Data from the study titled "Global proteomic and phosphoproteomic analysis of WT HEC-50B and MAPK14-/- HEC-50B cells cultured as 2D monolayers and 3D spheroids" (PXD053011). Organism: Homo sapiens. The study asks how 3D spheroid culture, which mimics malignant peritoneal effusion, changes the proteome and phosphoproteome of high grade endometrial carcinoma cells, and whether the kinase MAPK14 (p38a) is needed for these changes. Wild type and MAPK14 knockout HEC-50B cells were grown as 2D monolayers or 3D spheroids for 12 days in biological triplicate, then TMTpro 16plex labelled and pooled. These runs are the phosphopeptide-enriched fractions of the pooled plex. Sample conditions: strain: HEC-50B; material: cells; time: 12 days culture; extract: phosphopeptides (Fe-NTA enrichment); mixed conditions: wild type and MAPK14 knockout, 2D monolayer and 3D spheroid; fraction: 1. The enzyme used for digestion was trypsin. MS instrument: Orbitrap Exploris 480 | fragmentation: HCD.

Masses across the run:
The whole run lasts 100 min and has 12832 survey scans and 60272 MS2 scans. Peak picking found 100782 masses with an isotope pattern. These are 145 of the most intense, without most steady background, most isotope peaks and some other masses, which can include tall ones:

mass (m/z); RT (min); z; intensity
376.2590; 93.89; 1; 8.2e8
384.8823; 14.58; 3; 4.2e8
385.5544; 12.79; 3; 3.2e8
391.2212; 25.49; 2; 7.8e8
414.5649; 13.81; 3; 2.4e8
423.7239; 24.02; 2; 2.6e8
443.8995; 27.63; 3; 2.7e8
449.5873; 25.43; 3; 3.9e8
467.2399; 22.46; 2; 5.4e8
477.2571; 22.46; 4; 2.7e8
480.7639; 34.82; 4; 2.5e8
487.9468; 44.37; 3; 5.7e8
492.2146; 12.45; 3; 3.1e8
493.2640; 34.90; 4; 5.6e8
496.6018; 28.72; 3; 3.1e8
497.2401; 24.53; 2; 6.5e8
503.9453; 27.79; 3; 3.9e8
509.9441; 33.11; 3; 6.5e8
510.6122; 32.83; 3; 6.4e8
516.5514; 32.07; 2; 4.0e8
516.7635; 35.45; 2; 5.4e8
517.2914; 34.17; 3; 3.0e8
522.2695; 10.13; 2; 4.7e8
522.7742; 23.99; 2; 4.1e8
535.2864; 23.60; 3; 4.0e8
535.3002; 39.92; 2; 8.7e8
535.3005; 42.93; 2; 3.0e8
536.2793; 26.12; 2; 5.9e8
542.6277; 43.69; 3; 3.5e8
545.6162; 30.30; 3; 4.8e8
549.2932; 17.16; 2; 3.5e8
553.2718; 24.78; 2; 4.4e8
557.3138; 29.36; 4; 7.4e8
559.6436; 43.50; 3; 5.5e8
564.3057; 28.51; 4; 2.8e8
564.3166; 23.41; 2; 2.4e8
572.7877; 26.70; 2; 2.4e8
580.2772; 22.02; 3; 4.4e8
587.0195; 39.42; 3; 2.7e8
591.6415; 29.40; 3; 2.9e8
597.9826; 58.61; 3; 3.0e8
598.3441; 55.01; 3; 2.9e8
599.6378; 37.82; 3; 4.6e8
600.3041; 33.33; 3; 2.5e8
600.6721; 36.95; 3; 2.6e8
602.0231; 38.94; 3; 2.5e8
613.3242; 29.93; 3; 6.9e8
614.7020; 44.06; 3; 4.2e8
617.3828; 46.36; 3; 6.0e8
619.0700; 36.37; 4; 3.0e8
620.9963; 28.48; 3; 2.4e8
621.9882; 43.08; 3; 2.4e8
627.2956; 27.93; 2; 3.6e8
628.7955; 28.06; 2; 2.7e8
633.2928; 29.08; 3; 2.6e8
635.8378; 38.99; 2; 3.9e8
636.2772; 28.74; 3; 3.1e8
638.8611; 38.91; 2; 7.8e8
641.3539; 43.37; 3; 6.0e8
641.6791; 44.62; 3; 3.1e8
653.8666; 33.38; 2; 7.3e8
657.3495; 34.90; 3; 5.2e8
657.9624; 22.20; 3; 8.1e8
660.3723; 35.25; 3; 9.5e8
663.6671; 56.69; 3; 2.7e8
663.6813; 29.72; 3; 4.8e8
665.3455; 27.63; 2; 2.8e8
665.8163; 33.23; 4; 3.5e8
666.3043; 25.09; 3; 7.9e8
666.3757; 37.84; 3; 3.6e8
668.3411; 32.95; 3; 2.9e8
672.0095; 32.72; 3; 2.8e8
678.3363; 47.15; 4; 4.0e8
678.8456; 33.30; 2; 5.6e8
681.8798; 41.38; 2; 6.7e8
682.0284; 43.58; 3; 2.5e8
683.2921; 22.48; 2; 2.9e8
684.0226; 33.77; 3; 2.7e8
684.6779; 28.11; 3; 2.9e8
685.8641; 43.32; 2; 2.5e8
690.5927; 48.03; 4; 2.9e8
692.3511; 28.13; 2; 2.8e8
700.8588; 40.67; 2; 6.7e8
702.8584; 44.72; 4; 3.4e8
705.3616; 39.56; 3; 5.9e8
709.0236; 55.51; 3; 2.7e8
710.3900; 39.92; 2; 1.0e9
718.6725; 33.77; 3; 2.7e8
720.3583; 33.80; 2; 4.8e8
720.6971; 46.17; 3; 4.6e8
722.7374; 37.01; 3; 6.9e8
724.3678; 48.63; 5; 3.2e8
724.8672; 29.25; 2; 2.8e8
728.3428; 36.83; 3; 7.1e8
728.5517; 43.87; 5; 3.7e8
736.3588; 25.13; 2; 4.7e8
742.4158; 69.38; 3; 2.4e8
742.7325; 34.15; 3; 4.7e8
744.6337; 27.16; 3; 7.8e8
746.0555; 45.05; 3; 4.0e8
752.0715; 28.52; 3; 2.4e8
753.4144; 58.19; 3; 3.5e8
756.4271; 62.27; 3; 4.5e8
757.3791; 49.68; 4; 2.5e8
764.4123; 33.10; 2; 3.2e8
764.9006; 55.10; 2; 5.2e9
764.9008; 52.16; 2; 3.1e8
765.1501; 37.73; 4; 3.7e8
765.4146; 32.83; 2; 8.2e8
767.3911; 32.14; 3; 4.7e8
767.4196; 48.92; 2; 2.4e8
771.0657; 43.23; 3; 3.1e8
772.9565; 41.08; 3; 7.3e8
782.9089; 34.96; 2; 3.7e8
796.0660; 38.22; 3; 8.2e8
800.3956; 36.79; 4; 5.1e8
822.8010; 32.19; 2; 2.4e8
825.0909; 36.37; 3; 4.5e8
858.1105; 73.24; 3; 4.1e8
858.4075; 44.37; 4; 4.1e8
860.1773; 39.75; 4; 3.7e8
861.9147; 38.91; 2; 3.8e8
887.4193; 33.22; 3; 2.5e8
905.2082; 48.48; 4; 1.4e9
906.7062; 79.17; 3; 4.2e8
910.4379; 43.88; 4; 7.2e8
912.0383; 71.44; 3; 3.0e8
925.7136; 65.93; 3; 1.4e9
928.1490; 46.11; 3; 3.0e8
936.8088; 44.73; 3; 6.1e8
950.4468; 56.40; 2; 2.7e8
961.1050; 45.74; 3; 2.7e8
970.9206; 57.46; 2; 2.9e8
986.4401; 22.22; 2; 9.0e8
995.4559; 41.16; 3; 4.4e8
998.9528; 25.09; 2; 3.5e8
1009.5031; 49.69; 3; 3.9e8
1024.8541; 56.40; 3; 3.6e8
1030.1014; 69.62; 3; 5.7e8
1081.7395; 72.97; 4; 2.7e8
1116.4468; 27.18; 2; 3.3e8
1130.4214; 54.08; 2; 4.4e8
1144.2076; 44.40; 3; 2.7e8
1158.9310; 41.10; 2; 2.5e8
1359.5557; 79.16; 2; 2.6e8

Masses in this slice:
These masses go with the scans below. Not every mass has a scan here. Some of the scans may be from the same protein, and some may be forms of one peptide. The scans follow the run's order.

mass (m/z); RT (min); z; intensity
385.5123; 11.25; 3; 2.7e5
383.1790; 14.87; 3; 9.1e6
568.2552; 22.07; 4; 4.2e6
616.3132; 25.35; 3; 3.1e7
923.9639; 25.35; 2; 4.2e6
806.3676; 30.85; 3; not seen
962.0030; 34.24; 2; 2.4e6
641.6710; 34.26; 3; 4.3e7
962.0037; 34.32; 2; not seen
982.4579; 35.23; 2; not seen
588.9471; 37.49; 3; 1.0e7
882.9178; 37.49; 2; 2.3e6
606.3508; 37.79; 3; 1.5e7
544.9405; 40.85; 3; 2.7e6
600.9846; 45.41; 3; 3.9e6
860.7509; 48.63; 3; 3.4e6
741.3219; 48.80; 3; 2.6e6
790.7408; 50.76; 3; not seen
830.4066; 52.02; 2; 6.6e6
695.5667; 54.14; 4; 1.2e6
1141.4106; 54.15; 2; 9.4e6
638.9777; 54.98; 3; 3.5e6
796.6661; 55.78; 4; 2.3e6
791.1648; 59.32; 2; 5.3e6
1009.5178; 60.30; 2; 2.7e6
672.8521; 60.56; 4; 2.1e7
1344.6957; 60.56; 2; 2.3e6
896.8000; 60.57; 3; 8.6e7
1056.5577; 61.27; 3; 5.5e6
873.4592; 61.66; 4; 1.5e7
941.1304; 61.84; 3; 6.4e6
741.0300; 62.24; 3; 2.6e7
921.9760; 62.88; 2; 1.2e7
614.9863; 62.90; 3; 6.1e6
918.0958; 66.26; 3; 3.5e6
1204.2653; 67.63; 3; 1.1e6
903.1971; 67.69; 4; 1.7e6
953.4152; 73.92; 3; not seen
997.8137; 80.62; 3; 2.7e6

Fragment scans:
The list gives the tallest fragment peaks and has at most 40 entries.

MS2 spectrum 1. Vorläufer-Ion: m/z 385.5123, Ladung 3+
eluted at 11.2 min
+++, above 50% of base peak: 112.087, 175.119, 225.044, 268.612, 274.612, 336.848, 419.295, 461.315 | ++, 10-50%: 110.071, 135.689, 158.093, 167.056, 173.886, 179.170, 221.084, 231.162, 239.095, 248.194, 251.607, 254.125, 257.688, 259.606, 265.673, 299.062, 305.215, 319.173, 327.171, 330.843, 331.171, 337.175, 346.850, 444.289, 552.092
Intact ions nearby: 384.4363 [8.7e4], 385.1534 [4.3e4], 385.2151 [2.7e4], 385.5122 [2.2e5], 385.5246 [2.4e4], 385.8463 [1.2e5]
Peak identities: no assignments
Candidate sequences: none found

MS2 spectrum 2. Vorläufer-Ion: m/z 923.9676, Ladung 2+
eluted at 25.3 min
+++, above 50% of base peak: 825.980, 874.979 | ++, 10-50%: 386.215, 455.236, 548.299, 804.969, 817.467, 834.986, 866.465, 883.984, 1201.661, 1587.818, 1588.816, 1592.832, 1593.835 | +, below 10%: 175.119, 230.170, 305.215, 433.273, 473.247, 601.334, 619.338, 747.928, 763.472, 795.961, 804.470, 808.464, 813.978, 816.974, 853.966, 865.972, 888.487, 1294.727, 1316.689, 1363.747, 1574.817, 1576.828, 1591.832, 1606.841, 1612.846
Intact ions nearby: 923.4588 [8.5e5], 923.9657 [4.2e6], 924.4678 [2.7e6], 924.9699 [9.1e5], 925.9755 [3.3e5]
Peak identities: 175.119 (y1), 386.215 (y3), 433.273 (b1), 548.299 (b2), 619.338 (b3), 1294.727 (b7), 455.236 (y4-H3PO4), 1201.661 (y9-H3PO4), 1316.689 (y10-H3PO4), 1363.747 (b8-H3PO4), 874.979 (precursor-H3PO4(2+)), 305.215 (tag ion)
Candidate sequences:
1) [TMTpro]-QDAAGK[TMTpro]DS[Phospho]PNR | 0.99

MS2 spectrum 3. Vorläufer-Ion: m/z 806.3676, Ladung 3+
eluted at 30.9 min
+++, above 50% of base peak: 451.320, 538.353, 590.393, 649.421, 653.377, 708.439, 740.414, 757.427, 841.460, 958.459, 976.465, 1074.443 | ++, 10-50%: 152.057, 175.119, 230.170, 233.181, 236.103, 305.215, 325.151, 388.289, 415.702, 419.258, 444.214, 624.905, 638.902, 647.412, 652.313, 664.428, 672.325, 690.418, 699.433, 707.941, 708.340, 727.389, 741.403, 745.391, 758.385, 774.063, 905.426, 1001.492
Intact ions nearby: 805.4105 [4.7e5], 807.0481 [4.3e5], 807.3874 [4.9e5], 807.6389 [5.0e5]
Peak identities: 451.320 (y1), 538.353 (y2), 653.377 (y3), 740.414 (y4), 841.460 (y5), 1001.492 (y6), 672.325 (y10(2+)), 419.258 (b1), 1074.443 (b8), 905.426 (b7-H3PO4), 976.465 (b8-H3PO4), 305.215 (tag ion)
Candidate sequences:
1) [TMTpro]-NSS[Phospho]TGDGAPSSAC[Carbamidomethyl]TSDSK[TMTpro] | 0.45
2) [TMTpro]-NS[Phospho]STGDGAPSSAC[Carbamidomethyl]TSDSK[TMTpro] | 0.35
3) [TMTpro]-NSST[Phospho]GDGAPSSAC[Carbamidomethyl]TSDSK[TMTpro] | 0.20

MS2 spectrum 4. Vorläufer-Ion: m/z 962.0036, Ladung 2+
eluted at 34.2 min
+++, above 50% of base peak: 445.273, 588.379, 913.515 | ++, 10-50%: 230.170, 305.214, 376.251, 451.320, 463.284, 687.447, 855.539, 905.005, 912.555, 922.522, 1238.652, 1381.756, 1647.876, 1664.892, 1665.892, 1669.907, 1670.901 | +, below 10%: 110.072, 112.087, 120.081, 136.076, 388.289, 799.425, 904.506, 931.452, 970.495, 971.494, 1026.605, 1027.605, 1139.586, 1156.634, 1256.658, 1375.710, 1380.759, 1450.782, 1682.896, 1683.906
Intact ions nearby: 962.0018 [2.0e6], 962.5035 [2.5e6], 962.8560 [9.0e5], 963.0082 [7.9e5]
Peak identities: 451.320 (y1), 588.379 (y2), 687.447 (y3), 855.539 (y5), 912.555 (y6), 1026.605 (y7), 1380.759 (y10), 376.251 (b1), 445.273 (b2-H3PO4), 799.425 (b5-H3PO4), 970.495 (b7-H3PO4), 110.072 (Imm-H), 305.214 (tag ion), 971.494 (b7-H3PO4 isotope)
Candidate sequences:
1) [TMTpro]-AS[Phospho]PQENGPAVHK[TMTpro] | 0.99

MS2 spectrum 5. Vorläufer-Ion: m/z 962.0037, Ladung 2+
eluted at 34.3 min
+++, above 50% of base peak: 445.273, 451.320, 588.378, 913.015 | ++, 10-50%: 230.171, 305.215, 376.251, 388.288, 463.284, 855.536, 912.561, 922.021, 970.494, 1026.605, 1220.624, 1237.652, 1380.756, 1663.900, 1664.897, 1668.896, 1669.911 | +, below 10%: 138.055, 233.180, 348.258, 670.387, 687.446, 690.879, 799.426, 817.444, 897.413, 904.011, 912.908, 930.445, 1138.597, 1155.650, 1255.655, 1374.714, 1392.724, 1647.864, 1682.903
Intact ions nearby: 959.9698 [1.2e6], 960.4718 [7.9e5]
Same precursor as scan 4 and at about the same time. Shared peaks include that scan's b1, y1, y2, y3, y5, y6, y7 and y10.
Peak identities: 451.320 (y1), 588.378 (y2), 687.446 (y3), 855.536 (y5), 912.561 (y6), 1026.605 (y7), 1155.650 (y8), 1380.756 (y10), 690.879 (y10(2+)), 376.251 (b1), 897.413 (b5), 445.273 (b2-H3PO4), 670.387 (b4-H3PO4), 799.426 (b5-H3PO4), 970.494 (b7-H3PO4), 1237.652 (b10-H3PO4), 1374.714 (b11-H3PO4), 348.258 (a1), 913.015 (precursor-H3PO4(2+)), 305.215 (tag ion)
Candidate sequences:
1) [TMTpro]-AS[Phospho]PQENGPAVHK[TMTpro] | 0.99

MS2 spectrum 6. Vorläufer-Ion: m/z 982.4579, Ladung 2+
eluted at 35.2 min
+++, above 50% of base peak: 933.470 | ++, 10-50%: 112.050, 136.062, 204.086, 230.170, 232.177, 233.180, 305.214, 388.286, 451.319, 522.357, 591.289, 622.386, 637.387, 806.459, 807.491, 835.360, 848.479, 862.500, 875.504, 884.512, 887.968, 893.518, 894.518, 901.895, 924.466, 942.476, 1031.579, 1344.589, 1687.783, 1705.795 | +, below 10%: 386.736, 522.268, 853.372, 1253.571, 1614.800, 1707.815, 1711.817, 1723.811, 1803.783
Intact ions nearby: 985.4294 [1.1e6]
Peak identities: 451.319 (y1), 522.357 (y2), 637.387 (y3), 807.491 (y5), 894.518 (y6), 1031.579 (y7), 522.268 (b2), 591.289 (b3-H3PO4), 835.360 (b5-H3PO4), 1344.589 (b10-H3PO4), 933.470 (precursor-H3PO4(2+)), 305.214 (tag ion)
Candidate sequences:
1) [TMTpro]-GC[Carbamidomethyl]S[Phospho]EDHSGLDAK[TMTpro] | 0.99

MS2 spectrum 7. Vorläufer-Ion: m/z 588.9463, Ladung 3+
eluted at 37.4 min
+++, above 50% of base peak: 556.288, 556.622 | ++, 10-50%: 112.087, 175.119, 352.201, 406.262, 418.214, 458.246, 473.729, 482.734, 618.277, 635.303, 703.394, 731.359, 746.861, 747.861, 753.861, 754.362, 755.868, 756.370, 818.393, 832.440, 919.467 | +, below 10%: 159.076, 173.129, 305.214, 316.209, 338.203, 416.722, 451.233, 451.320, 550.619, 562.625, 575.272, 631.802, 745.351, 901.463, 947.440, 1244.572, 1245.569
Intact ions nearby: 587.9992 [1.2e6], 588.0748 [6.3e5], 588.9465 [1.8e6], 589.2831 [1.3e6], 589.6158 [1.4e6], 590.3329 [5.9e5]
Peak identities: 175.119 (y1), 635.303 (y5), 418.214 (y7(2+)), 482.734 (y8(2+)), 406.262 (b1), 458.246 (y4-NH3), 618.277 (y5-NH3), 731.359 (y6-NH3), 818.393 (y7-NH3), 947.440 (y8-NH3), 473.729 (y8-H2O(2+)), 703.394 (b4-H3PO4), 832.440 (b5-H3PO4), 919.467 (b6-H3PO4), 556.288 (precursor-H3PO4(3+)), 112.087 (Imm-R-NH3), 305.214 (tag ion), 556.622 (precursor-H3PO4(3+) isotope)
Candidate sequences:
1) [TMTpro]-TLS[Phospho]DESLC[Carbamidomethyl]SGRR | 0.90
2) [TMTpro]-T[Phospho]LSDESLC[Carbamidomethyl]SGRR | 0.05

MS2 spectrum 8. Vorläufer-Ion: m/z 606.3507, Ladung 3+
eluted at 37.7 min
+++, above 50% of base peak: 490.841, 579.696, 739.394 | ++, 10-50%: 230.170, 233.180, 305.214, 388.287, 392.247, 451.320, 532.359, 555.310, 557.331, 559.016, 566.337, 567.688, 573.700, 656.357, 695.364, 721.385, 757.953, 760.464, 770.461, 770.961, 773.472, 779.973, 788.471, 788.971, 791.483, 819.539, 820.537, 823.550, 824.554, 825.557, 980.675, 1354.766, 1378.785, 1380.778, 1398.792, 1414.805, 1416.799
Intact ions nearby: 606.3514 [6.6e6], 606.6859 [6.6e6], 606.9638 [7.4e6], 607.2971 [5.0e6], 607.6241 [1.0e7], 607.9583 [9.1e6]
Peak identities: 451.320 (y1), 980.675 (y3), 490.841 (y3(2+)), 392.247 (b1), 555.310 (b2), 656.357 (b3), 532.359 (y4-H3PO4(2+)), 739.394 (b4-H3PO4), 305.214 (tag ion)
Candidate sequences:
1) [TMTpro]-SYTT[Phospho]PK[TMTpro]K[TMTpro] | 0.80

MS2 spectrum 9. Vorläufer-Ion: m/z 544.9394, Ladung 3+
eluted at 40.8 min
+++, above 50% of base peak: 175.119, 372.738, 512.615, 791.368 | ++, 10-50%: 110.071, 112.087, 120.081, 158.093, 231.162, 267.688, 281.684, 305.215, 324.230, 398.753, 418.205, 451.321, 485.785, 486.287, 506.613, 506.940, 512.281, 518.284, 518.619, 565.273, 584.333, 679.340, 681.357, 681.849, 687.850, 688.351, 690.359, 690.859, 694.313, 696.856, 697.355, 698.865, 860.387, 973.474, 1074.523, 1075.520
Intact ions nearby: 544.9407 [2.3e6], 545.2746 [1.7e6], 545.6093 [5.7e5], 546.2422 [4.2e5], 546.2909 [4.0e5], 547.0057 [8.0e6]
Peak identities: 175.119 (y1), 418.205 (y3), 565.273 (y4), 694.313 (y5), 791.368 (y6), 231.162 (b1(2+)), 281.684 (b2(2+)), 158.093 (y1-NH3), 860.387 (y7-H3PO4), 973.474 (y8-H3PO4), 1074.523 (y9-H3PO4), 372.738 (b4-H3PO4(2+)), 485.785 (b6-H3PO4(2+)), 512.281 (precursor-H3PO4(3+)), 112.087 (Imm-R-NH3), 120.081 (Imm-F), 305.215 (tag ion), 486.287 (b6-H3PO4(2+) isotope), 1075.520 (y9-H3PO4 isotope)
Candidate sequences:
1) [TMTpro]-RTLS[Phospho]PEFNER | 0.99

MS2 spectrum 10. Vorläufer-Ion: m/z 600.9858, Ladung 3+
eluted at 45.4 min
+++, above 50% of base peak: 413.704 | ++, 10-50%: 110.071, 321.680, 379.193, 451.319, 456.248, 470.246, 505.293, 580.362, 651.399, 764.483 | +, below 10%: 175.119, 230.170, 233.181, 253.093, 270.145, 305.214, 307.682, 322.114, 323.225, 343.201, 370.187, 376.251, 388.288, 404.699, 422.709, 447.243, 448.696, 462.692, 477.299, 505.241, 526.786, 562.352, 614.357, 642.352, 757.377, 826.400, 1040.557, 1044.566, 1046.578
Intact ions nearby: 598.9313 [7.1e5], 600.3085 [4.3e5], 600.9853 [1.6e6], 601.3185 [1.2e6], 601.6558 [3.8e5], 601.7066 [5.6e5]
Peak identities: 451.319 (y1), 580.362 (y2), 651.399 (y3), 764.483 (y4), 1044.566 (y6), 376.251 (b1), 505.293 (b2), 642.352 (b3), 321.680 (b3(2+)), 757.377 (b4), 379.193 (b4(2+)), 462.692 (b5(2+)), 562.352 (y2-H2O), 370.187 (b4-H2O(2+)), 826.400 (b5-H3PO4), 413.704 (b5-H3PO4(2+)), 470.246 (b6-H3PO4(2+)), 526.786 (b7-H3PO4(2+)), 477.299 (a2), 614.357 (a3), 253.093 (HD internal), 110.071 (Imm-H), 305.214 (tag ion)
Candidate sequences:
1) [TMTpro]-AEHDS[Phospho]ILAEK[TMTpro] | 0.99

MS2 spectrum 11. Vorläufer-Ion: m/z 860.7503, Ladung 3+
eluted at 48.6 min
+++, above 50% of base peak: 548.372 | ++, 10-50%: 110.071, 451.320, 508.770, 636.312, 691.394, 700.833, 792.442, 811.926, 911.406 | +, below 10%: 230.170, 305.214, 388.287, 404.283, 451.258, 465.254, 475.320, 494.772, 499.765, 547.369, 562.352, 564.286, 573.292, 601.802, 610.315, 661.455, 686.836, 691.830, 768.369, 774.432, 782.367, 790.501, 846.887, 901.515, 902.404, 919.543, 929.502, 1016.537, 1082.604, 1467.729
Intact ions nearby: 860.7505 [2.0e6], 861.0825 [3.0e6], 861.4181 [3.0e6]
Peak identities: 451.320 (y1), 548.372 (y2), 661.455 (y3), 790.501 (y4), 919.543 (y5), 1082.604 (y6), 404.283 (b1), 475.320 (b2), 562.352 (b3), 691.394 (b4), 792.442 (b5), 929.502 (b6), 465.254 (b6(2+)), 1016.537 (b7), 508.770 (b7(2+)), 573.292 (b8(2+)), 601.802 (b9(2+)), 774.432 (b5-H2O), 499.765 (b7-H2O(2+)), 564.286 (b8-H2O(2+)), 636.312 (b10-H3PO4(2+)), 700.833 (b11-H3PO4(2+)), 782.367 (b12-H3PO4(2+)), 846.887 (b13-H3PO4(2+)), 911.406 (b14-H3PO4(2+)), 110.071 (Imm-H), 305.214 (tag ion)
Candidate sequences:
1) [TMTpro]-VASETHSEGS[Phospho]EYEELPK[TMTpro] | 0.98

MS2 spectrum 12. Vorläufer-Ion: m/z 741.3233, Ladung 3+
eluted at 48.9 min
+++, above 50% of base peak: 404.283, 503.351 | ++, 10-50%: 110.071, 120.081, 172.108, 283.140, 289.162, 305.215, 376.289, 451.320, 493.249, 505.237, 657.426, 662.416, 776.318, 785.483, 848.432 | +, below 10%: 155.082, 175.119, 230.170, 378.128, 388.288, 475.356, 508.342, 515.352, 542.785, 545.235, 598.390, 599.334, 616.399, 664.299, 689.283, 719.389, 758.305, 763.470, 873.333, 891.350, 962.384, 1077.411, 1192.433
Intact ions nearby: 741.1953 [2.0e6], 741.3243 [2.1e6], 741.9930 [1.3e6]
Peak identities: 175.119 (y1), 289.162 (y2), 505.237 (y4), 404.283 (b1), 503.351 (b2), 657.426 (b4), 785.483 (b5), 689.283 (y6-H3PO4), 776.318 (y7-H3PO4), 891.350 (y8-H3PO4), 962.384 (y9-H3PO4), 1077.411 (y10-H3PO4), 1192.433 (y11-H3PO4), 376.289 (a1), 475.356 (a2), 155.082 (PG internal), 283.140 (PGQ internal), 378.128 (FDD internal), 545.235 (PGQFD internal), 120.081 (Imm-F), 305.215 (tag ion)
Candidate sequences:
1) [TMTpro]-VVPGQFDDADSS[Phospho]DSENR | 0.85
2) [TMTpro]-VVPGQFDDADS[Phospho]SDSENR | 0.15

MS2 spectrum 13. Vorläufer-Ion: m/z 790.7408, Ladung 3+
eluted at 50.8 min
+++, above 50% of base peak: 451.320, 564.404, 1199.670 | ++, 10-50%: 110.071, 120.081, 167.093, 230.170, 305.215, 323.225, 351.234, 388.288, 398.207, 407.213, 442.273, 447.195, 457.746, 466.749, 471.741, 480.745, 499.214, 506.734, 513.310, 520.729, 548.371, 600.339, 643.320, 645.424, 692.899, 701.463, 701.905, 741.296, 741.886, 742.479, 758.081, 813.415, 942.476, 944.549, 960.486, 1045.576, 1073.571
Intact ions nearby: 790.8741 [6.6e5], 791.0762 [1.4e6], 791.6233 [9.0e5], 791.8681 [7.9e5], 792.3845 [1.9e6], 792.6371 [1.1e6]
Peak identities: 451.320 (y1), 564.404 (y2), 701.463 (y3), 351.234 (y3(2+)), 944.549 (y5), 1199.670 (y8), 600.339 (y8(2+)), 442.273 (b1), 513.310 (b2), 813.415 (b6-H3PO4), 407.213 (b6-H3PO4(2+)), 447.195 (b6-H2O(2+)), 960.486 (b7-H3PO4), 480.745 (b7-H3PO4(2+)), 520.729 (b7-H2O(2+)), 1073.571 (b8-H3PO4), 758.081 (precursor-H3PO4(3+)), 499.214 (PSANE internal), 110.071 (Imm-H), 120.081 (Imm-F), 305.215 (tag ion)
Candidate sequences:
1) [TMTpro]-HAS[Phospho]SGSFLPSANEHLK[TMTpro] | 0.75
2) [TMTpro]-HASSGS[Phospho]FLPSANEHLK[TMTpro] | 0.15
3) [TMTpro]-HASS[Phospho]GSFLPSANEHLK[TMTpro] | 0.05

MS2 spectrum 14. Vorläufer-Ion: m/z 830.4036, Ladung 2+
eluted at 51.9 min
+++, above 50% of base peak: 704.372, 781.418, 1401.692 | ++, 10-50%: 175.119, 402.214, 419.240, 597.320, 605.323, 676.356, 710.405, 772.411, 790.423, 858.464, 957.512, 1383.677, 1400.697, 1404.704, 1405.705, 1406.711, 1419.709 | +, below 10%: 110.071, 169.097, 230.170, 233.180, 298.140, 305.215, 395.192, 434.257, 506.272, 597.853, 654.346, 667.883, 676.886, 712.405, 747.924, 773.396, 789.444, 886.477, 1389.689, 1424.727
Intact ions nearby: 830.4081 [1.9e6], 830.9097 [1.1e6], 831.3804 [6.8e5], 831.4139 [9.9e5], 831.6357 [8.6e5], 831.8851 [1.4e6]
Peak identities: 175.119 (y1), 419.240 (y3), 506.272 (y4), 704.372 (y6), 605.323 (b3), 676.356 (b4), 789.444 (b5), 402.214 (y3-NH3), 773.396 (y7-H3PO4), 886.477 (y8-H3PO4), 957.512 (y9-H3PO4), 772.411 (b5-NH3), 858.464 (b6-H3PO4), 781.418 (precursor-H3PO4(2+)), 305.215 (tag ion)
Candidate sequences:
1) [TMTpro]-GNEALS[Phospho]PTSPFR | 0.99

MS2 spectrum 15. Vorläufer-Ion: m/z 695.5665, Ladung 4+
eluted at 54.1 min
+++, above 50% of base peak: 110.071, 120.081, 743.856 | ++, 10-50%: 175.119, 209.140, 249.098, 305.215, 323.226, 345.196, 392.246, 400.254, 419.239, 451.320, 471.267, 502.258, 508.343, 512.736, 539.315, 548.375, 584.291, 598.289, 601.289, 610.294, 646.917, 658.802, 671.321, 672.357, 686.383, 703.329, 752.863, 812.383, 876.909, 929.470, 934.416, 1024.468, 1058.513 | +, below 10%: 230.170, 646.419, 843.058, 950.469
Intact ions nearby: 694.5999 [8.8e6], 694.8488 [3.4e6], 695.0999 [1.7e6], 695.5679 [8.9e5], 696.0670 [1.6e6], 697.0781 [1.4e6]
Peak identities: 175.119 (y1), 419.239 (y3), 345.196 (y5(2+)), 502.258 (y8(2+)), 392.246 (b1), 539.315 (b2), 686.383 (b3), 929.470 (b5), 1058.513 (b6), 598.289 (b7(2+)), 672.357 (y5-NH3), 601.289 (y10-H3PO4(2+)), 658.802 (y11-H3PO4(2+)), 743.856 (y13-H3PO4(2+)), 812.383 (y14-H3PO4(2+)), 876.909 (y15-H3PO4(2+)), 934.416 (y16-H3PO4(2+)), 110.071 (Imm-H), 120.081 (Imm-F), 305.215 (tag ion)
Candidate sequences:
1) [TMTpro]-SFFQDEHVADS[Phospho]ENAENRPFR | 0.99

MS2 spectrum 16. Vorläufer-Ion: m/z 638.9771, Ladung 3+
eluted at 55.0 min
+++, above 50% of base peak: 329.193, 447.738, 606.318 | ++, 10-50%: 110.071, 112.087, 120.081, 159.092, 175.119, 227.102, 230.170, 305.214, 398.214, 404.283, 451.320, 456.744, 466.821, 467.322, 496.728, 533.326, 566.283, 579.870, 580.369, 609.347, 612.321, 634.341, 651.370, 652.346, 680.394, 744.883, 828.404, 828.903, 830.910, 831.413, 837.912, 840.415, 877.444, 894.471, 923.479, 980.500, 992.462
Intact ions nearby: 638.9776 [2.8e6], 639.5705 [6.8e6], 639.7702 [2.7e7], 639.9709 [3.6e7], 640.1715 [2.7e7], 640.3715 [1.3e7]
Peak identities: 175.119 (y1), 329.193 (y3), 496.728 (y8(2+)), 404.283 (b1), 533.326 (b2), 680.394 (b3), 923.479 (b5), 980.500 (b6), 398.214 (y4-H3PO4), 651.370 (y6-H3PO4), 894.471 (y8-H3PO4), 447.738 (y8-H3PO4(2+)), 744.883 (b10-H3PO4(2+)), 606.318 (precursor-H3PO4(3+)), 112.087 (Imm-R-NH3), 120.081 (Imm-F), 159.092 (Imm-W), 305.214 (tag ion)
Candidate sequences:
1) [TMTpro]-VEFQDGWPRS[Phospho]PGR | 0.99

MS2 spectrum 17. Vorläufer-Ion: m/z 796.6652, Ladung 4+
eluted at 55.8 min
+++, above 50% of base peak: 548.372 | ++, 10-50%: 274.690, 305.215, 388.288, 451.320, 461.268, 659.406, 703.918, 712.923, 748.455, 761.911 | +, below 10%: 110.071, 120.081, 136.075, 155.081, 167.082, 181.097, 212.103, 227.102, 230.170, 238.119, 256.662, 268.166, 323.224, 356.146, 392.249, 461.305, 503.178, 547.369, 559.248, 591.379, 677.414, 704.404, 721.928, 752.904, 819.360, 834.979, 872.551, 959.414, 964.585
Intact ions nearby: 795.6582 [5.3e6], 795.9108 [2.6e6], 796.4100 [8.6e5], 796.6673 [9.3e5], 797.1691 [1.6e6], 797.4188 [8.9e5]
Peak identities: 451.320 (y1), 548.372 (y2), 274.690 (y2(2+)), 677.414 (y3), 748.455 (y4), 392.249 (b1), 559.248 (b2), 819.360 (b4), 761.911 (b8(2+)), 659.406 (y3-H2O), 461.268 (b2-H3PO4), 959.414 (b6-H2O), 712.923 (b8-H3PO4(2+)), 752.904 (b8-H2O(2+)), 155.081 (GP internal), 212.103 (GPG internal), 227.102 (PE internal), 268.166 (PGL internal), 356.146 (PEE internal), 503.178 (PEEM[Oxidation] internal), 964.585 (PYGTLK[TMTpro] internal), 136.075 (Imm-Y), 305.215 (tag ion)
Candidate sequences:
1) [TMTpro]-SS[Phospho]PYGTLK[TMTpro]PEEM[Oxidation]SGPGLAEPK[TMTpro] | 0.85

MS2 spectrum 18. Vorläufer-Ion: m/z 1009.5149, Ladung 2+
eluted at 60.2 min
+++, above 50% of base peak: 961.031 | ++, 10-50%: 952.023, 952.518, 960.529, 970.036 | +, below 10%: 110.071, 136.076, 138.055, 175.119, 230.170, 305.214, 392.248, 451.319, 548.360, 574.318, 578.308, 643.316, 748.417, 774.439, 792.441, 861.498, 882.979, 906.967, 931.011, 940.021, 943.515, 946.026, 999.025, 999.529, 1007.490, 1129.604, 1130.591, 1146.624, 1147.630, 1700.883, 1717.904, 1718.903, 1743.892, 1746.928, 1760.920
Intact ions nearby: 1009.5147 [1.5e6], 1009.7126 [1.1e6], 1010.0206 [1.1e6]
Peak identities: 175.119 (y1), 548.360 (y4), 774.439 (y6), 392.248 (b1), 792.441 (b5), 1146.624 (b8-H3PO4), 960.529 (precursor-H3PO4(2+)), 305.214 (tag ion), 1147.630 (b8-H3PO4 isotope)
Candidate sequences:
1) [TMTpro]-SVSVDES[Phospho]RPELIFR | 0.50
2) [TMTpro]-SVS[Phospho]VDESRPELIFR | 0.35

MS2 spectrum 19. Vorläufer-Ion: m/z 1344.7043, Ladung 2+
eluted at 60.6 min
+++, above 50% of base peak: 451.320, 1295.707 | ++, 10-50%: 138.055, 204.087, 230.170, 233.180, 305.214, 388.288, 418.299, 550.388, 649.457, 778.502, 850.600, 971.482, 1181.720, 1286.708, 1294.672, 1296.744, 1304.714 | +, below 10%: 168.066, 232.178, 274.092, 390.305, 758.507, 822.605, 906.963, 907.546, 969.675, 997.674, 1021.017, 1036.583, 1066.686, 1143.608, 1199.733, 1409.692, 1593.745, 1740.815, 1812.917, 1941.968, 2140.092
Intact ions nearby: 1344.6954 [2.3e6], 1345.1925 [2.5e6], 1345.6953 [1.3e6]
Peak identities: 451.320 (y1), 550.388 (y2), 649.457 (y3), 778.502 (y4), 907.546 (y5), 1036.583 (y6), 1294.672 (y8), 1409.692 (y9), 418.299 (b1), 850.600 (b2), 997.674 (b3), 1593.745 (y11-H3PO4), 1740.815 (y12-H3PO4), 1066.686 (b4-H3PO4), 1181.720 (b5-H3PO4), 1296.744 (b6-H3PO4), 1812.917 (b10-H3PO4), 906.963 (b10-H3PO4(2+)), 1941.968 (b11-H3PO4), 971.482 (b11-H3PO4(2+)), 1021.017 (b12-H3PO4(2+)), 2140.092 (b13-H3PO4), 390.305 (a1), 822.605 (a2), 969.675 (a3), 1295.707 (precursor-H3PO4(2+)), 305.214 (tag ion)
Candidate sequences:
1) [TMTpro]-LK[TMTpro]FS[Phospho]DDEEEEEVVK[TMTpro] | 0.90

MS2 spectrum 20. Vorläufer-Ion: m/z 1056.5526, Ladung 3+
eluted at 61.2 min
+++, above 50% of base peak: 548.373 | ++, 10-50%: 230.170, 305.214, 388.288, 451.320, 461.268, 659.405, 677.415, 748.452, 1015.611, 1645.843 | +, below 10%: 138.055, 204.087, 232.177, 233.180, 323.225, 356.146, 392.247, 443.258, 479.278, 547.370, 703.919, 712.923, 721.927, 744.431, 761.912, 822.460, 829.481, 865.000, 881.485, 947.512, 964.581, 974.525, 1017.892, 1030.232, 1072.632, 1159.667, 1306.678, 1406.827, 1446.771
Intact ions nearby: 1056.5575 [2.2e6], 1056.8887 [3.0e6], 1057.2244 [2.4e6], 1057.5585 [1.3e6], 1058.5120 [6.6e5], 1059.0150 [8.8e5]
Relative to scan 17, this peptide measures about 16.00 Da lighter. Shared peaks include scan 17's b1, b8(2+), y1, y2, y3 and y4.
Peak identities: 451.320 (y1), 548.373 (y2), 677.415 (y3), 748.452 (y4), 1015.611 (y7), 1072.632 (y8), 1159.667 (y9), 1645.843 (y13), 392.247 (b1), 479.278 (b2), 761.912 (b8(2+)), 659.405 (y3-H2O), 461.268 (b2-H2O), 712.923 (b8-H3PO4(2+)), 356.146 (PEE internal), 305.214 (tag ion)
Candidate sequences:
1) [TMTpro]-SSPYGT[Phospho]LK[TMTpro]PEEMSGPGLAEPK[TMTpro] | 0.65
2) [TMTpro]-SS[Phospho]PYGTLK[TMTpro]PEEMSGPGLAEPK[TMTpro] | 0.30

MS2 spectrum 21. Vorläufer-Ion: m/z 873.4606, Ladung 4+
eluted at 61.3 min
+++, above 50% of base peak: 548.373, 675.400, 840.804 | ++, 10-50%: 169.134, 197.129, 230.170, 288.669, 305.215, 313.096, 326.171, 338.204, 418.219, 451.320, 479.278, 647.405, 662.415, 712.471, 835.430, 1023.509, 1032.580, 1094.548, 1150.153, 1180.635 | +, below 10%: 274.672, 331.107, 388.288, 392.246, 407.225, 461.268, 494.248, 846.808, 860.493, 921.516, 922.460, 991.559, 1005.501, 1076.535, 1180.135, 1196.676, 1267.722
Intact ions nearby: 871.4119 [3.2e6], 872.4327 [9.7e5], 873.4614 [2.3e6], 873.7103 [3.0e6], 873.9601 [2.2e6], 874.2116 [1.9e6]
Peak identities: 451.320 (y1), 548.373 (y2), 662.415 (y3), 1032.580 (y6), 921.516 (y10(2+)), 392.246 (b1), 479.278 (b2), 675.400 (b4), 835.430 (b5), 922.460 (b6), 1023.509 (b7), 1094.548 (b8), 1150.153 (y15-H3PO4(2+)), 461.268 (b2-H2O), 1005.501 (b7-H2O), 1076.535 (b8-H2O), 647.405 (a4), 169.134 (PV-CO internal), 197.129 (PV internal), 326.171 (PVE internal), 305.215 (tag ion)
Candidate sequences:
1) [TMTpro]-SSPVC[Carbamidomethyl]STAPVETEPK[TMTpro]LS[Phospho]PSWNPK[TMTpro] | 0.98

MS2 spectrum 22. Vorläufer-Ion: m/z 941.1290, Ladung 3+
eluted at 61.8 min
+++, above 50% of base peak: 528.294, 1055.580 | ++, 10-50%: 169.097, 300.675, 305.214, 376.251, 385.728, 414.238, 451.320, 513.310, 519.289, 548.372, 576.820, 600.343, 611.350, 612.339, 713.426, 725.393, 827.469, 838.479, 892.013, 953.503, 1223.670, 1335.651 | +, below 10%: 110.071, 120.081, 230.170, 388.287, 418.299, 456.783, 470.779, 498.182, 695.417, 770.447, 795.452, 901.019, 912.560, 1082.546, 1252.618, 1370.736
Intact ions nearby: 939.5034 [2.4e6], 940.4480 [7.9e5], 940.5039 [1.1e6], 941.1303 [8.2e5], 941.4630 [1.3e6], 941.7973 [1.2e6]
Peak identities: 451.320 (y1), 611.350 (y2), 725.393 (y3), 838.479 (y4), 953.503 (y5), 1082.546 (y6), 376.251 (b1), 513.310 (b2), 600.343 (b3), 300.675 (b3(2+)), 713.426 (b4), 770.447 (b5), 385.728 (b5(2+)), 827.469 (b6), 414.238 (b6(2+)), 470.779 (b7(2+)), 1055.580 (b8), 528.294 (b8(2+)), 576.820 (b9(2+)), 1223.670 (b10), 612.339 (b10(2+)), 1370.736 (b11), 1252.618 (y8-H3PO4), 695.417 (b4-H2O), 519.289 (b8-H2O(2+)), 169.097 (PA internal), 110.071 (Imm-H), 120.081 (Imm-F), 305.214 (tag ion)
Candidate sequences:
1) [TMTpro]-AHSLGGLDPAFTS[Phospho]TEDLNC[Carbamidomethyl]K[TMTpro] | 0.60
2) [TMTpro]-AHSLGGLDPAFTST[Phospho]EDLNC[Carbamidomethyl]K[TMTpro] | 0.30
3) [TMTpro]-AHSLGGLDPAFT[Phospho]STEDLNC[Carbamidomethyl]K[TMTpro] | 0.10

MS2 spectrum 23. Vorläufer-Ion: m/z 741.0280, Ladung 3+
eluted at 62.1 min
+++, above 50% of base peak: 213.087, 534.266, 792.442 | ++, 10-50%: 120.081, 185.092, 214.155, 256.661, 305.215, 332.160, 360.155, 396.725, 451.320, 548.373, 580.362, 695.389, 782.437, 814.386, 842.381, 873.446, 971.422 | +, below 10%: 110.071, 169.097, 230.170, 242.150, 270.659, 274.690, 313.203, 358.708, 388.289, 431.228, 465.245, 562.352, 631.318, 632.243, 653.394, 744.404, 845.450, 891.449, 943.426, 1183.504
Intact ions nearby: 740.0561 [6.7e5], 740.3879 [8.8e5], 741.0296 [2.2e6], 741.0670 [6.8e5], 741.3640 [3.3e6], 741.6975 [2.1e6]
Peak identities: 451.320 (y1), 580.362 (y2), 695.389 (y3), 792.442 (y4), 396.725 (y4(2+)), 465.245 (b1), 632.243 (b2), 842.381 (b4), 971.422 (b5), 1183.504 (b7), 562.352 (y2-H2O), 534.266 (b2-H3PO4), 631.318 (b3-H3PO4), 744.404 (b4-H3PO4), 873.446 (b5-H3PO4), 814.386 (a4), 943.426 (a5), 185.092 (PD-CO internal), 213.087 (PD internal), 360.155 (PDF internal), 120.081 (Imm-F), 305.215 (tag ion)
Candidate sequences:
1) [TMTpro]-C[Carbamidomethyl]S[Phospho]PLEPDFVPDEK[TMTpro] | 0.99

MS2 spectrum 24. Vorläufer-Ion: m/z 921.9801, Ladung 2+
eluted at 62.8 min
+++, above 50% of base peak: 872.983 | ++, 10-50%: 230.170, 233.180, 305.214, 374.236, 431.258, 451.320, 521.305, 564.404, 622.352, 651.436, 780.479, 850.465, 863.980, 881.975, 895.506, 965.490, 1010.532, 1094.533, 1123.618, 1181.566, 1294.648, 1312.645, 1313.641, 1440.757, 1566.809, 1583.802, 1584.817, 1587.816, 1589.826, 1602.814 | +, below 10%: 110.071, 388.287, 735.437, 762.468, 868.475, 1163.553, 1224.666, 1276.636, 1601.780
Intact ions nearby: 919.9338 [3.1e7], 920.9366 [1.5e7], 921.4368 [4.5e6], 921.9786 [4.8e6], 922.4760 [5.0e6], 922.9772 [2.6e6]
Peak identities: 451.320 (y1), 564.404 (y2), 651.436 (y3), 780.479 (y4), 895.506 (y5), 1010.532 (y6), 1123.618 (y7), 1224.666 (y8), 762.468 (y4-H2O), 521.305 (b2-H3PO4), 622.352 (b3-H3PO4), 735.437 (b4-H3PO4), 850.465 (b5-H3PO4), 965.490 (b6-H3PO4), 1094.533 (b7-H3PO4), 1181.566 (b8-H3PO4), 1294.648 (b9-H3PO4), 872.983 (precursor-H3PO4(2+)), 305.214 (tag ion)
Candidate sequences:
1) [TMTpro]-S[Phospho]FTLDDESLK[TMTpro] | 0.90

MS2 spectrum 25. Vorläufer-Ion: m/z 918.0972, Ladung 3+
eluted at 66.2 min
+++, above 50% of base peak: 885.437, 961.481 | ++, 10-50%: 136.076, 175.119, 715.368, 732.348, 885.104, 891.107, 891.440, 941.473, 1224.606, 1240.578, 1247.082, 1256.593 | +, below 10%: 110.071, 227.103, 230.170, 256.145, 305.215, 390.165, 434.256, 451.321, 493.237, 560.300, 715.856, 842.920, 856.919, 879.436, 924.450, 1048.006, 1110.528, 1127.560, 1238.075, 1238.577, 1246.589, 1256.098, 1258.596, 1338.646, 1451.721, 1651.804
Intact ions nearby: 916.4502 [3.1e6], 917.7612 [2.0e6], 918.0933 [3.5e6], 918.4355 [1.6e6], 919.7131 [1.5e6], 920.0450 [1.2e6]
Peak identities: 175.119 (y1), 715.368 (y5), 941.473 (y7), 1127.560 (y8), 1224.606 (y9), 1338.646 (y10), 1451.721 (y11), 1651.804 (y13), 961.481 (y16(2+)), 434.256 (b1), 924.450 (y7-NH3), 1110.528 (y8-NH3), 560.300 (b3-H3PO4), 732.348 (b5-H3PO4), 856.919 (b14-H3PO4(2+)), 885.104 (precursor-H3PO4(3+)), 227.103 (PE internal), 390.165 (PEY internal), 136.076 (Imm-Y), 305.215 (tag ion), 885.437 (precursor-H3PO4(3+) isotope)
Candidate sequences:
1) [TMTpro]-EGS[Phospho]GDGGRAELNPWPEYIYTR via the M+1 peak | 0.99

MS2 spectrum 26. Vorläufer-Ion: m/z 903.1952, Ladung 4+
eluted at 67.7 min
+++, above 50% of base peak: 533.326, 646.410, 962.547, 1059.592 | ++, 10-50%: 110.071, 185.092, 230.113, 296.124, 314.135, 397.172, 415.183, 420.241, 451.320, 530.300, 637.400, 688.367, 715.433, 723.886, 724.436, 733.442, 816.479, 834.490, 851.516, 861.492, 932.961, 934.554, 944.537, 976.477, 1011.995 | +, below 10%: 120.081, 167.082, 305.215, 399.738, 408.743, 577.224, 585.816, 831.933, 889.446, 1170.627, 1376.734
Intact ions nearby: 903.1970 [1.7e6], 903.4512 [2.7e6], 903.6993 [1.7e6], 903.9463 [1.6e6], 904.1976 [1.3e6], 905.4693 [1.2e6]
Peak identities: 451.320 (y1), 637.400 (y2), 724.436 (y3), 861.492 (y4), 530.300 (y6(2+)), 688.367 (y9(2+)), 723.886 (y10(2+)), 420.241 (b1), 533.326 (b2), 646.410 (b3), 733.442 (b4), 834.490 (b5), 962.547 (b6), 1059.592 (b7), 1376.734 (b10), 1170.627 (y7-NH3), 585.816 (y7-NH3(2+)), 831.933 (y12-H3PO4(2+)), 889.446 (y13-H3PO4(2+)), 932.961 (y14-H3PO4(2+)), 976.477 (y15-H3PO4(2+)), 1011.995 (y16-H3PO4(2+)), 715.433 (b4-H2O), 816.479 (b5-H2O), 944.537 (b6-H2O), 934.554 (a6), 167.082 (PS-H2O internal), 185.092 (PS internal), 230.113 (TQ internal), 296.124 (PSE-H2O internal), 314.135 (PSE internal), 415.183 (PSET internal), 110.071 (Imm-H), 120.081 (Imm-F), 305.215 (tag ion)
Candidate sequences:
1) [TMTpro]-DLLSTQPSETLASSDS[Phospho]FASTQPTHSWK[TMTpro] | 0.95

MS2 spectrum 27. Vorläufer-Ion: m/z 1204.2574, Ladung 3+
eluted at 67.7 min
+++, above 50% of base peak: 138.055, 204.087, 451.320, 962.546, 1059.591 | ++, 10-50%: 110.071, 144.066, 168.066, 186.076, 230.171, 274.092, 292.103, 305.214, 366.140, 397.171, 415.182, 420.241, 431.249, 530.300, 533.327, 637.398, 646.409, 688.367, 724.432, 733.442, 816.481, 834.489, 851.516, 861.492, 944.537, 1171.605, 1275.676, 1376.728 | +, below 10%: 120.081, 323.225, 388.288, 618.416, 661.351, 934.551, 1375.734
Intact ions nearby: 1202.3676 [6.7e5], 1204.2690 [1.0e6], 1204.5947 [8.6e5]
Peak identities: 451.320 (y1), 637.398 (y2), 724.432 (y3), 861.492 (y4), 431.249 (y4(2+)), 530.300 (y6(2+)), 1375.734 (y9), 688.367 (y9(2+)), 420.241 (b1), 533.327 (b2), 646.409 (b3), 733.442 (b4), 834.489 (b5), 962.546 (b6), 1059.591 (b7), 1275.676 (b9), 1376.728 (b10), 816.481 (b5-H2O), 944.537 (b6-H2O), 618.416 (a3), 934.551 (a6), 415.182 (PSET internal), 110.071 (Imm-H), 120.081 (Imm-F), 305.214 (tag ion)
Candidate sequences:
1) [TMTpro]-DLLSTQPSETLAS[Phospho]SDSFASTQPTHSWK[TMTpro] via the M+1 peak | 0.30
2) [TMTpro]-DLLSTQPSETLASS[Phospho]DSFASTQPTHSWK[TMTpro] via the M+1 peak | 0.30
3) [TMTpro]-DLLSTQPSETLASSDS[Phospho]FASTQPTHSWK[TMTpro] via the M+1 peak | 0.30

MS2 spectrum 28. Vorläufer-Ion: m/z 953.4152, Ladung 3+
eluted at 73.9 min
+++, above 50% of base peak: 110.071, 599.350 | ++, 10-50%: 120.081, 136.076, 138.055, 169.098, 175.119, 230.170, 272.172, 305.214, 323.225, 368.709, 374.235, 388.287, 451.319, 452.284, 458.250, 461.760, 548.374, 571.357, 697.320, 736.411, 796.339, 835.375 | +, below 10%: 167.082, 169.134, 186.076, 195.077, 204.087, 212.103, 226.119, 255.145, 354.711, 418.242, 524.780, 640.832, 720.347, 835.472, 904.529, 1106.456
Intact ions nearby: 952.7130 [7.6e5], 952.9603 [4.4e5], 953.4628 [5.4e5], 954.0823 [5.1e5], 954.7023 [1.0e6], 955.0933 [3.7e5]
Peak identities: 175.119 (y1), 272.172 (y2), 458.250 (y3), 720.347 (y5), 835.375 (y6), 452.284 (b1), 599.350 (b2), 736.411 (b3), 368.709 (b3(2+)), 835.472 (b4), 418.242 (b4(2+)), 461.760 (b5(2+)), 640.832 (b9(2+)), 255.145 (y2-NH3), 1106.456 (y9-H3PO4), 524.780 (b7-H2O(2+)), 571.357 (a2), 110.071 (Imm-H), 120.081 (Imm-F), 305.214 (tag ion)
Candidate sequences:
1) [TMTpro]-FFHVSSGVDGDTTSS[Phospho]DDFDWPR | 0.40
2) [TMTpro]-FFHVSSGVDGDTTS[Phospho]SDDFDWPR | 0.35
3) [TMTpro]-FFHVSS[Phospho]GVDGDTTSSDDFDWPR | 0.05
4) [TMTpro]-FFHVSSGVDGDT[Phospho]TSSDDFDWPR | 0.05

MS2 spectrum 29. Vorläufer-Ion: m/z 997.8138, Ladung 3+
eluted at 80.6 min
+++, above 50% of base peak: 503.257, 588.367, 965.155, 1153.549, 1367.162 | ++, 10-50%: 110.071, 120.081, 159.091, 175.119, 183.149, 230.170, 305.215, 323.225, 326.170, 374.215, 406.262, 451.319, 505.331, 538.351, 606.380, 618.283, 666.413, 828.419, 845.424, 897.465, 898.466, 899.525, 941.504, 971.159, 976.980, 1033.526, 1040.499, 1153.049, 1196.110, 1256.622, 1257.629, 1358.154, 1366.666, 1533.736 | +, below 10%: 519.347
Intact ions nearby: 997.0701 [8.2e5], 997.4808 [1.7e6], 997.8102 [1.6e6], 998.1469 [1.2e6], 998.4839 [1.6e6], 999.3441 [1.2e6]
Peak identities: 175.119 (y1), 374.215 (y3), 503.257 (y4), 618.283 (y5), 828.419 (y7), 941.504 (y8), 1256.622 (y10), 1153.049 (y18(2+)), 406.262 (b1), 519.347 (b2), 588.367 (b3-H3PO4), 326.170 (PLD internal), 120.081 (Imm-F), 159.091 (Imm-W), 305.215 (tag ion), 1153.549 (y18(2+) isotope), 1257.629 (y10 isotope)
Candidate sequences:
1) [TMTpro]-TLS[Phospho]PEFNERFEWELPLDEAQR via the M+1 peak | 0.70
2) [TMTpro]-TLS[Phospho]PEFN[Deamidated]ERFEWELPLDEAQR | 0.30

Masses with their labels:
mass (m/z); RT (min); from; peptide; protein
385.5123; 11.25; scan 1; unassigned; -
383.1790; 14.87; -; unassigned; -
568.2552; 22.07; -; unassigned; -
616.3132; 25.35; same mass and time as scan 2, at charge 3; [TMTpro]-QDAAGK[TMTpro]DS[Phospho]PNR; SIPA1L3
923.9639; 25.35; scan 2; [TMTpro]-QDAAGK[TMTpro]DS[Phospho]PNR; SIPA1L3
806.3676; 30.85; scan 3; [TMTpro]-NSS[Phospho]TGDGAPSSAC[Carbamidomethyl]TSDSK[TMTpro] (site uncertain); PRRC2B
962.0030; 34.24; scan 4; [TMTpro]-AS[Phospho]PQENGPAVHK[TMTpro]; PRRC2B
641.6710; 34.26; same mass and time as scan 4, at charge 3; [TMTpro]-AS[Phospho]PQENGPAVHK[TMTpro]; PRRC2B
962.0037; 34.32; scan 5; [TMTpro]-AS[Phospho]PQENGPAVHK[TMTpro]; PRRC2B
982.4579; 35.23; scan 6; [TMTpro]-GC[Carbamidomethyl]S[Phospho]EDHSGLDAK[TMTpro]; PRRC2B
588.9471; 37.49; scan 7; [TMTpro]-TLS[Phospho]DESLC[Carbamidomethyl]SGRR (site uncertain); SIPA1L3
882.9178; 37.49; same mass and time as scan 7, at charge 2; [TMTpro]-TLS[Phospho]DESLC[Carbamidomethyl]SGRR (site uncertain); SIPA1L3
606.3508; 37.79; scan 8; [TMTpro]-SYTT[Phospho]PK[TMTpro]K[TMTpro] (uncertain); RPS27A, if the peptide is right
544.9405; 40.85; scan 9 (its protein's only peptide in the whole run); [TMTpro]-RTLS[Phospho]PEFNER; ESYT1 (rests on one peptide)
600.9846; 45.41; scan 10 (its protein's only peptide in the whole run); [TMTpro]-AEHDS[Phospho]ILAEK[TMTpro]; TARS1 (rests on one peptide)
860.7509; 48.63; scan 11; [TMTpro]-VASETHSEGS[Phospho]EYEELPK[TMTpro]; PRRC2B
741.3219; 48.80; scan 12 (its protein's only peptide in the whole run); [TMTpro]-VVPGQFDDADSS[Phospho]DSENR (site uncertain); RIOK1 (rests on one peptide)
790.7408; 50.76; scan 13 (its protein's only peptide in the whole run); [TMTpro]-HAS[Phospho]SGSFLPSANEHLK[TMTpro] (site uncertain); GLRX3 (rests on one peptide)
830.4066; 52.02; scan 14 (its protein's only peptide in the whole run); [TMTpro]-GNEALS[Phospho]PTSPFR; PROSER2 (rests on one peptide)
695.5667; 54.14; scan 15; [TMTpro]-SFFQDEHVADS[Phospho]ENAENRPFR; PRRC2B
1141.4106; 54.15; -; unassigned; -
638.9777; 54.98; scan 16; [TMTpro]-VEFQDGWPRS[Phospho]PGR; SIPA1L3
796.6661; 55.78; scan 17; [TMTpro]-SS[Phospho]PYGTLK[TMTpro]PEEM[Oxidation]SGPGLAEPK[TMTpro]; PRRC2B
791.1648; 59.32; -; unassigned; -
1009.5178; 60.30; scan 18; [TMTpro]-SVSVDES[Phospho]RPELIFR (site uncertain); ATG2B
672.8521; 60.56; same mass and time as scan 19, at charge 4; [TMTpro]-LK[TMTpro]FS[Phospho]DDEEEEEVVK[TMTpro]; PRRC2B
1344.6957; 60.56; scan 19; [TMTpro]-LK[TMTpro]FS[Phospho]DDEEEEEVVK[TMTpro]; PRRC2B
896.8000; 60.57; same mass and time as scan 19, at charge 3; [TMTpro]-LK[TMTpro]FS[Phospho]DDEEEEEVVK[TMTpro]; PRRC2B
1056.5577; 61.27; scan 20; [TMTpro]-SSPYGT[Phospho]LK[TMTpro]PEEMSGPGLAEPK[TMTpro] (site uncertain); PRRC2B
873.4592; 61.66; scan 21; [TMTpro]-SSPVC[Carbamidomethyl]STAPVETEPK[TMTpro]LS[Phospho]PSWNPK[TMTpro]; ATG2B
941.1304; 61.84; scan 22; [TMTpro]-AHSLGGLDPAFTS[Phospho]TEDLNC[Carbamidomethyl]K[TMTpro] (site uncertain); SIPA1L3
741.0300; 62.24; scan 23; [TMTpro]-C[Carbamidomethyl]S[Phospho]PLEPDFVPDEK[TMTpro]; PRRC2B
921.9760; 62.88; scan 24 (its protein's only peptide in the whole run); [TMTpro]-S[Phospho]FTLDDESLK[TMTpro]; PROSER2 (rests on one peptide)
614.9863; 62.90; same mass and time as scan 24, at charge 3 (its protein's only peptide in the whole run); [TMTpro]-S[Phospho]FTLDDESLK[TMTpro]; PROSER2 (rests on one peptide)
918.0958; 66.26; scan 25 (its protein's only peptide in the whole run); [TMTpro]-EGS[Phospho]GDGGRAELNPWPEYIYTR via the M+1 peak; TARS1 (rests on one peptide)
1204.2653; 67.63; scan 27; [TMTpro]-DLLSTQPSETLAS[Phospho]SDSFASTQPTHSWK[TMTpro] via the M+1 peak (site uncertain); SMNDC1
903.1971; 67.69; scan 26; [TMTpro]-DLLSTQPSETLASSDS[Phospho]FASTQPTHSWK[TMTpro]; SMNDC1
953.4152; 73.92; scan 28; [TMTpro]-FFHVSSGVDGDTTSS[Phospho]DDFDWPR (site uncertain); ATG2B
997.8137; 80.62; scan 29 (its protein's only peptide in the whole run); [TMTpro]-TLS[Phospho]PEFNERFEWELPLDEAQR via the M+1 peak (uncertain); ESYT1 (rests on one peptide)

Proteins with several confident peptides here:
- Scans 2, 7, 16 and 22: 4 peptides of Signal-induced proliferation-associated 1-like protein 3 (SIPA1L3, O60292). These scans cover residues 149-161, 389-408, 1247-1257 and 1542-1553 of its 1781 residues.
- Scans 3, 4, 5, 6, 11, 15, 17, 19, 20 and 23: 8 peptides of Protein PRRC2B (PRRC2B, Q5JSZ5). These scans cover residues 234-251, 385-398, 562-573, 852-864, 1130-1146, 1183-1194, 1281-1300 and 1690-1710 of its 2229 residues.
- Scans 9 and 29: 2 peptides of Extended synaptotagmin-1 (ESYT1, Q9BSJ8). These scans cover residues 1031-1052 of its 1104 residues.
- Scans 10 and 25: 2 peptides of Threonine--tRNA ligase 1, cytoplasmic (TARS1, P26639). These scans cover residues 37-57 and 66-75 of its 723 residues.
- Scans 14 and 24: 2 peptides of Proline and serine-rich protein 2 (PROSER2, Q86WR7). These scans cover residues 43-52 and 207-218 of its 435 residues.
- Scans 18, 21 and 28: 3 peptides of Autophagy-related protein 2 homolog B (ATG2B, Q96BY7). These scans cover residues 239-261, 495-508 and 826-847 of its 2078 residues.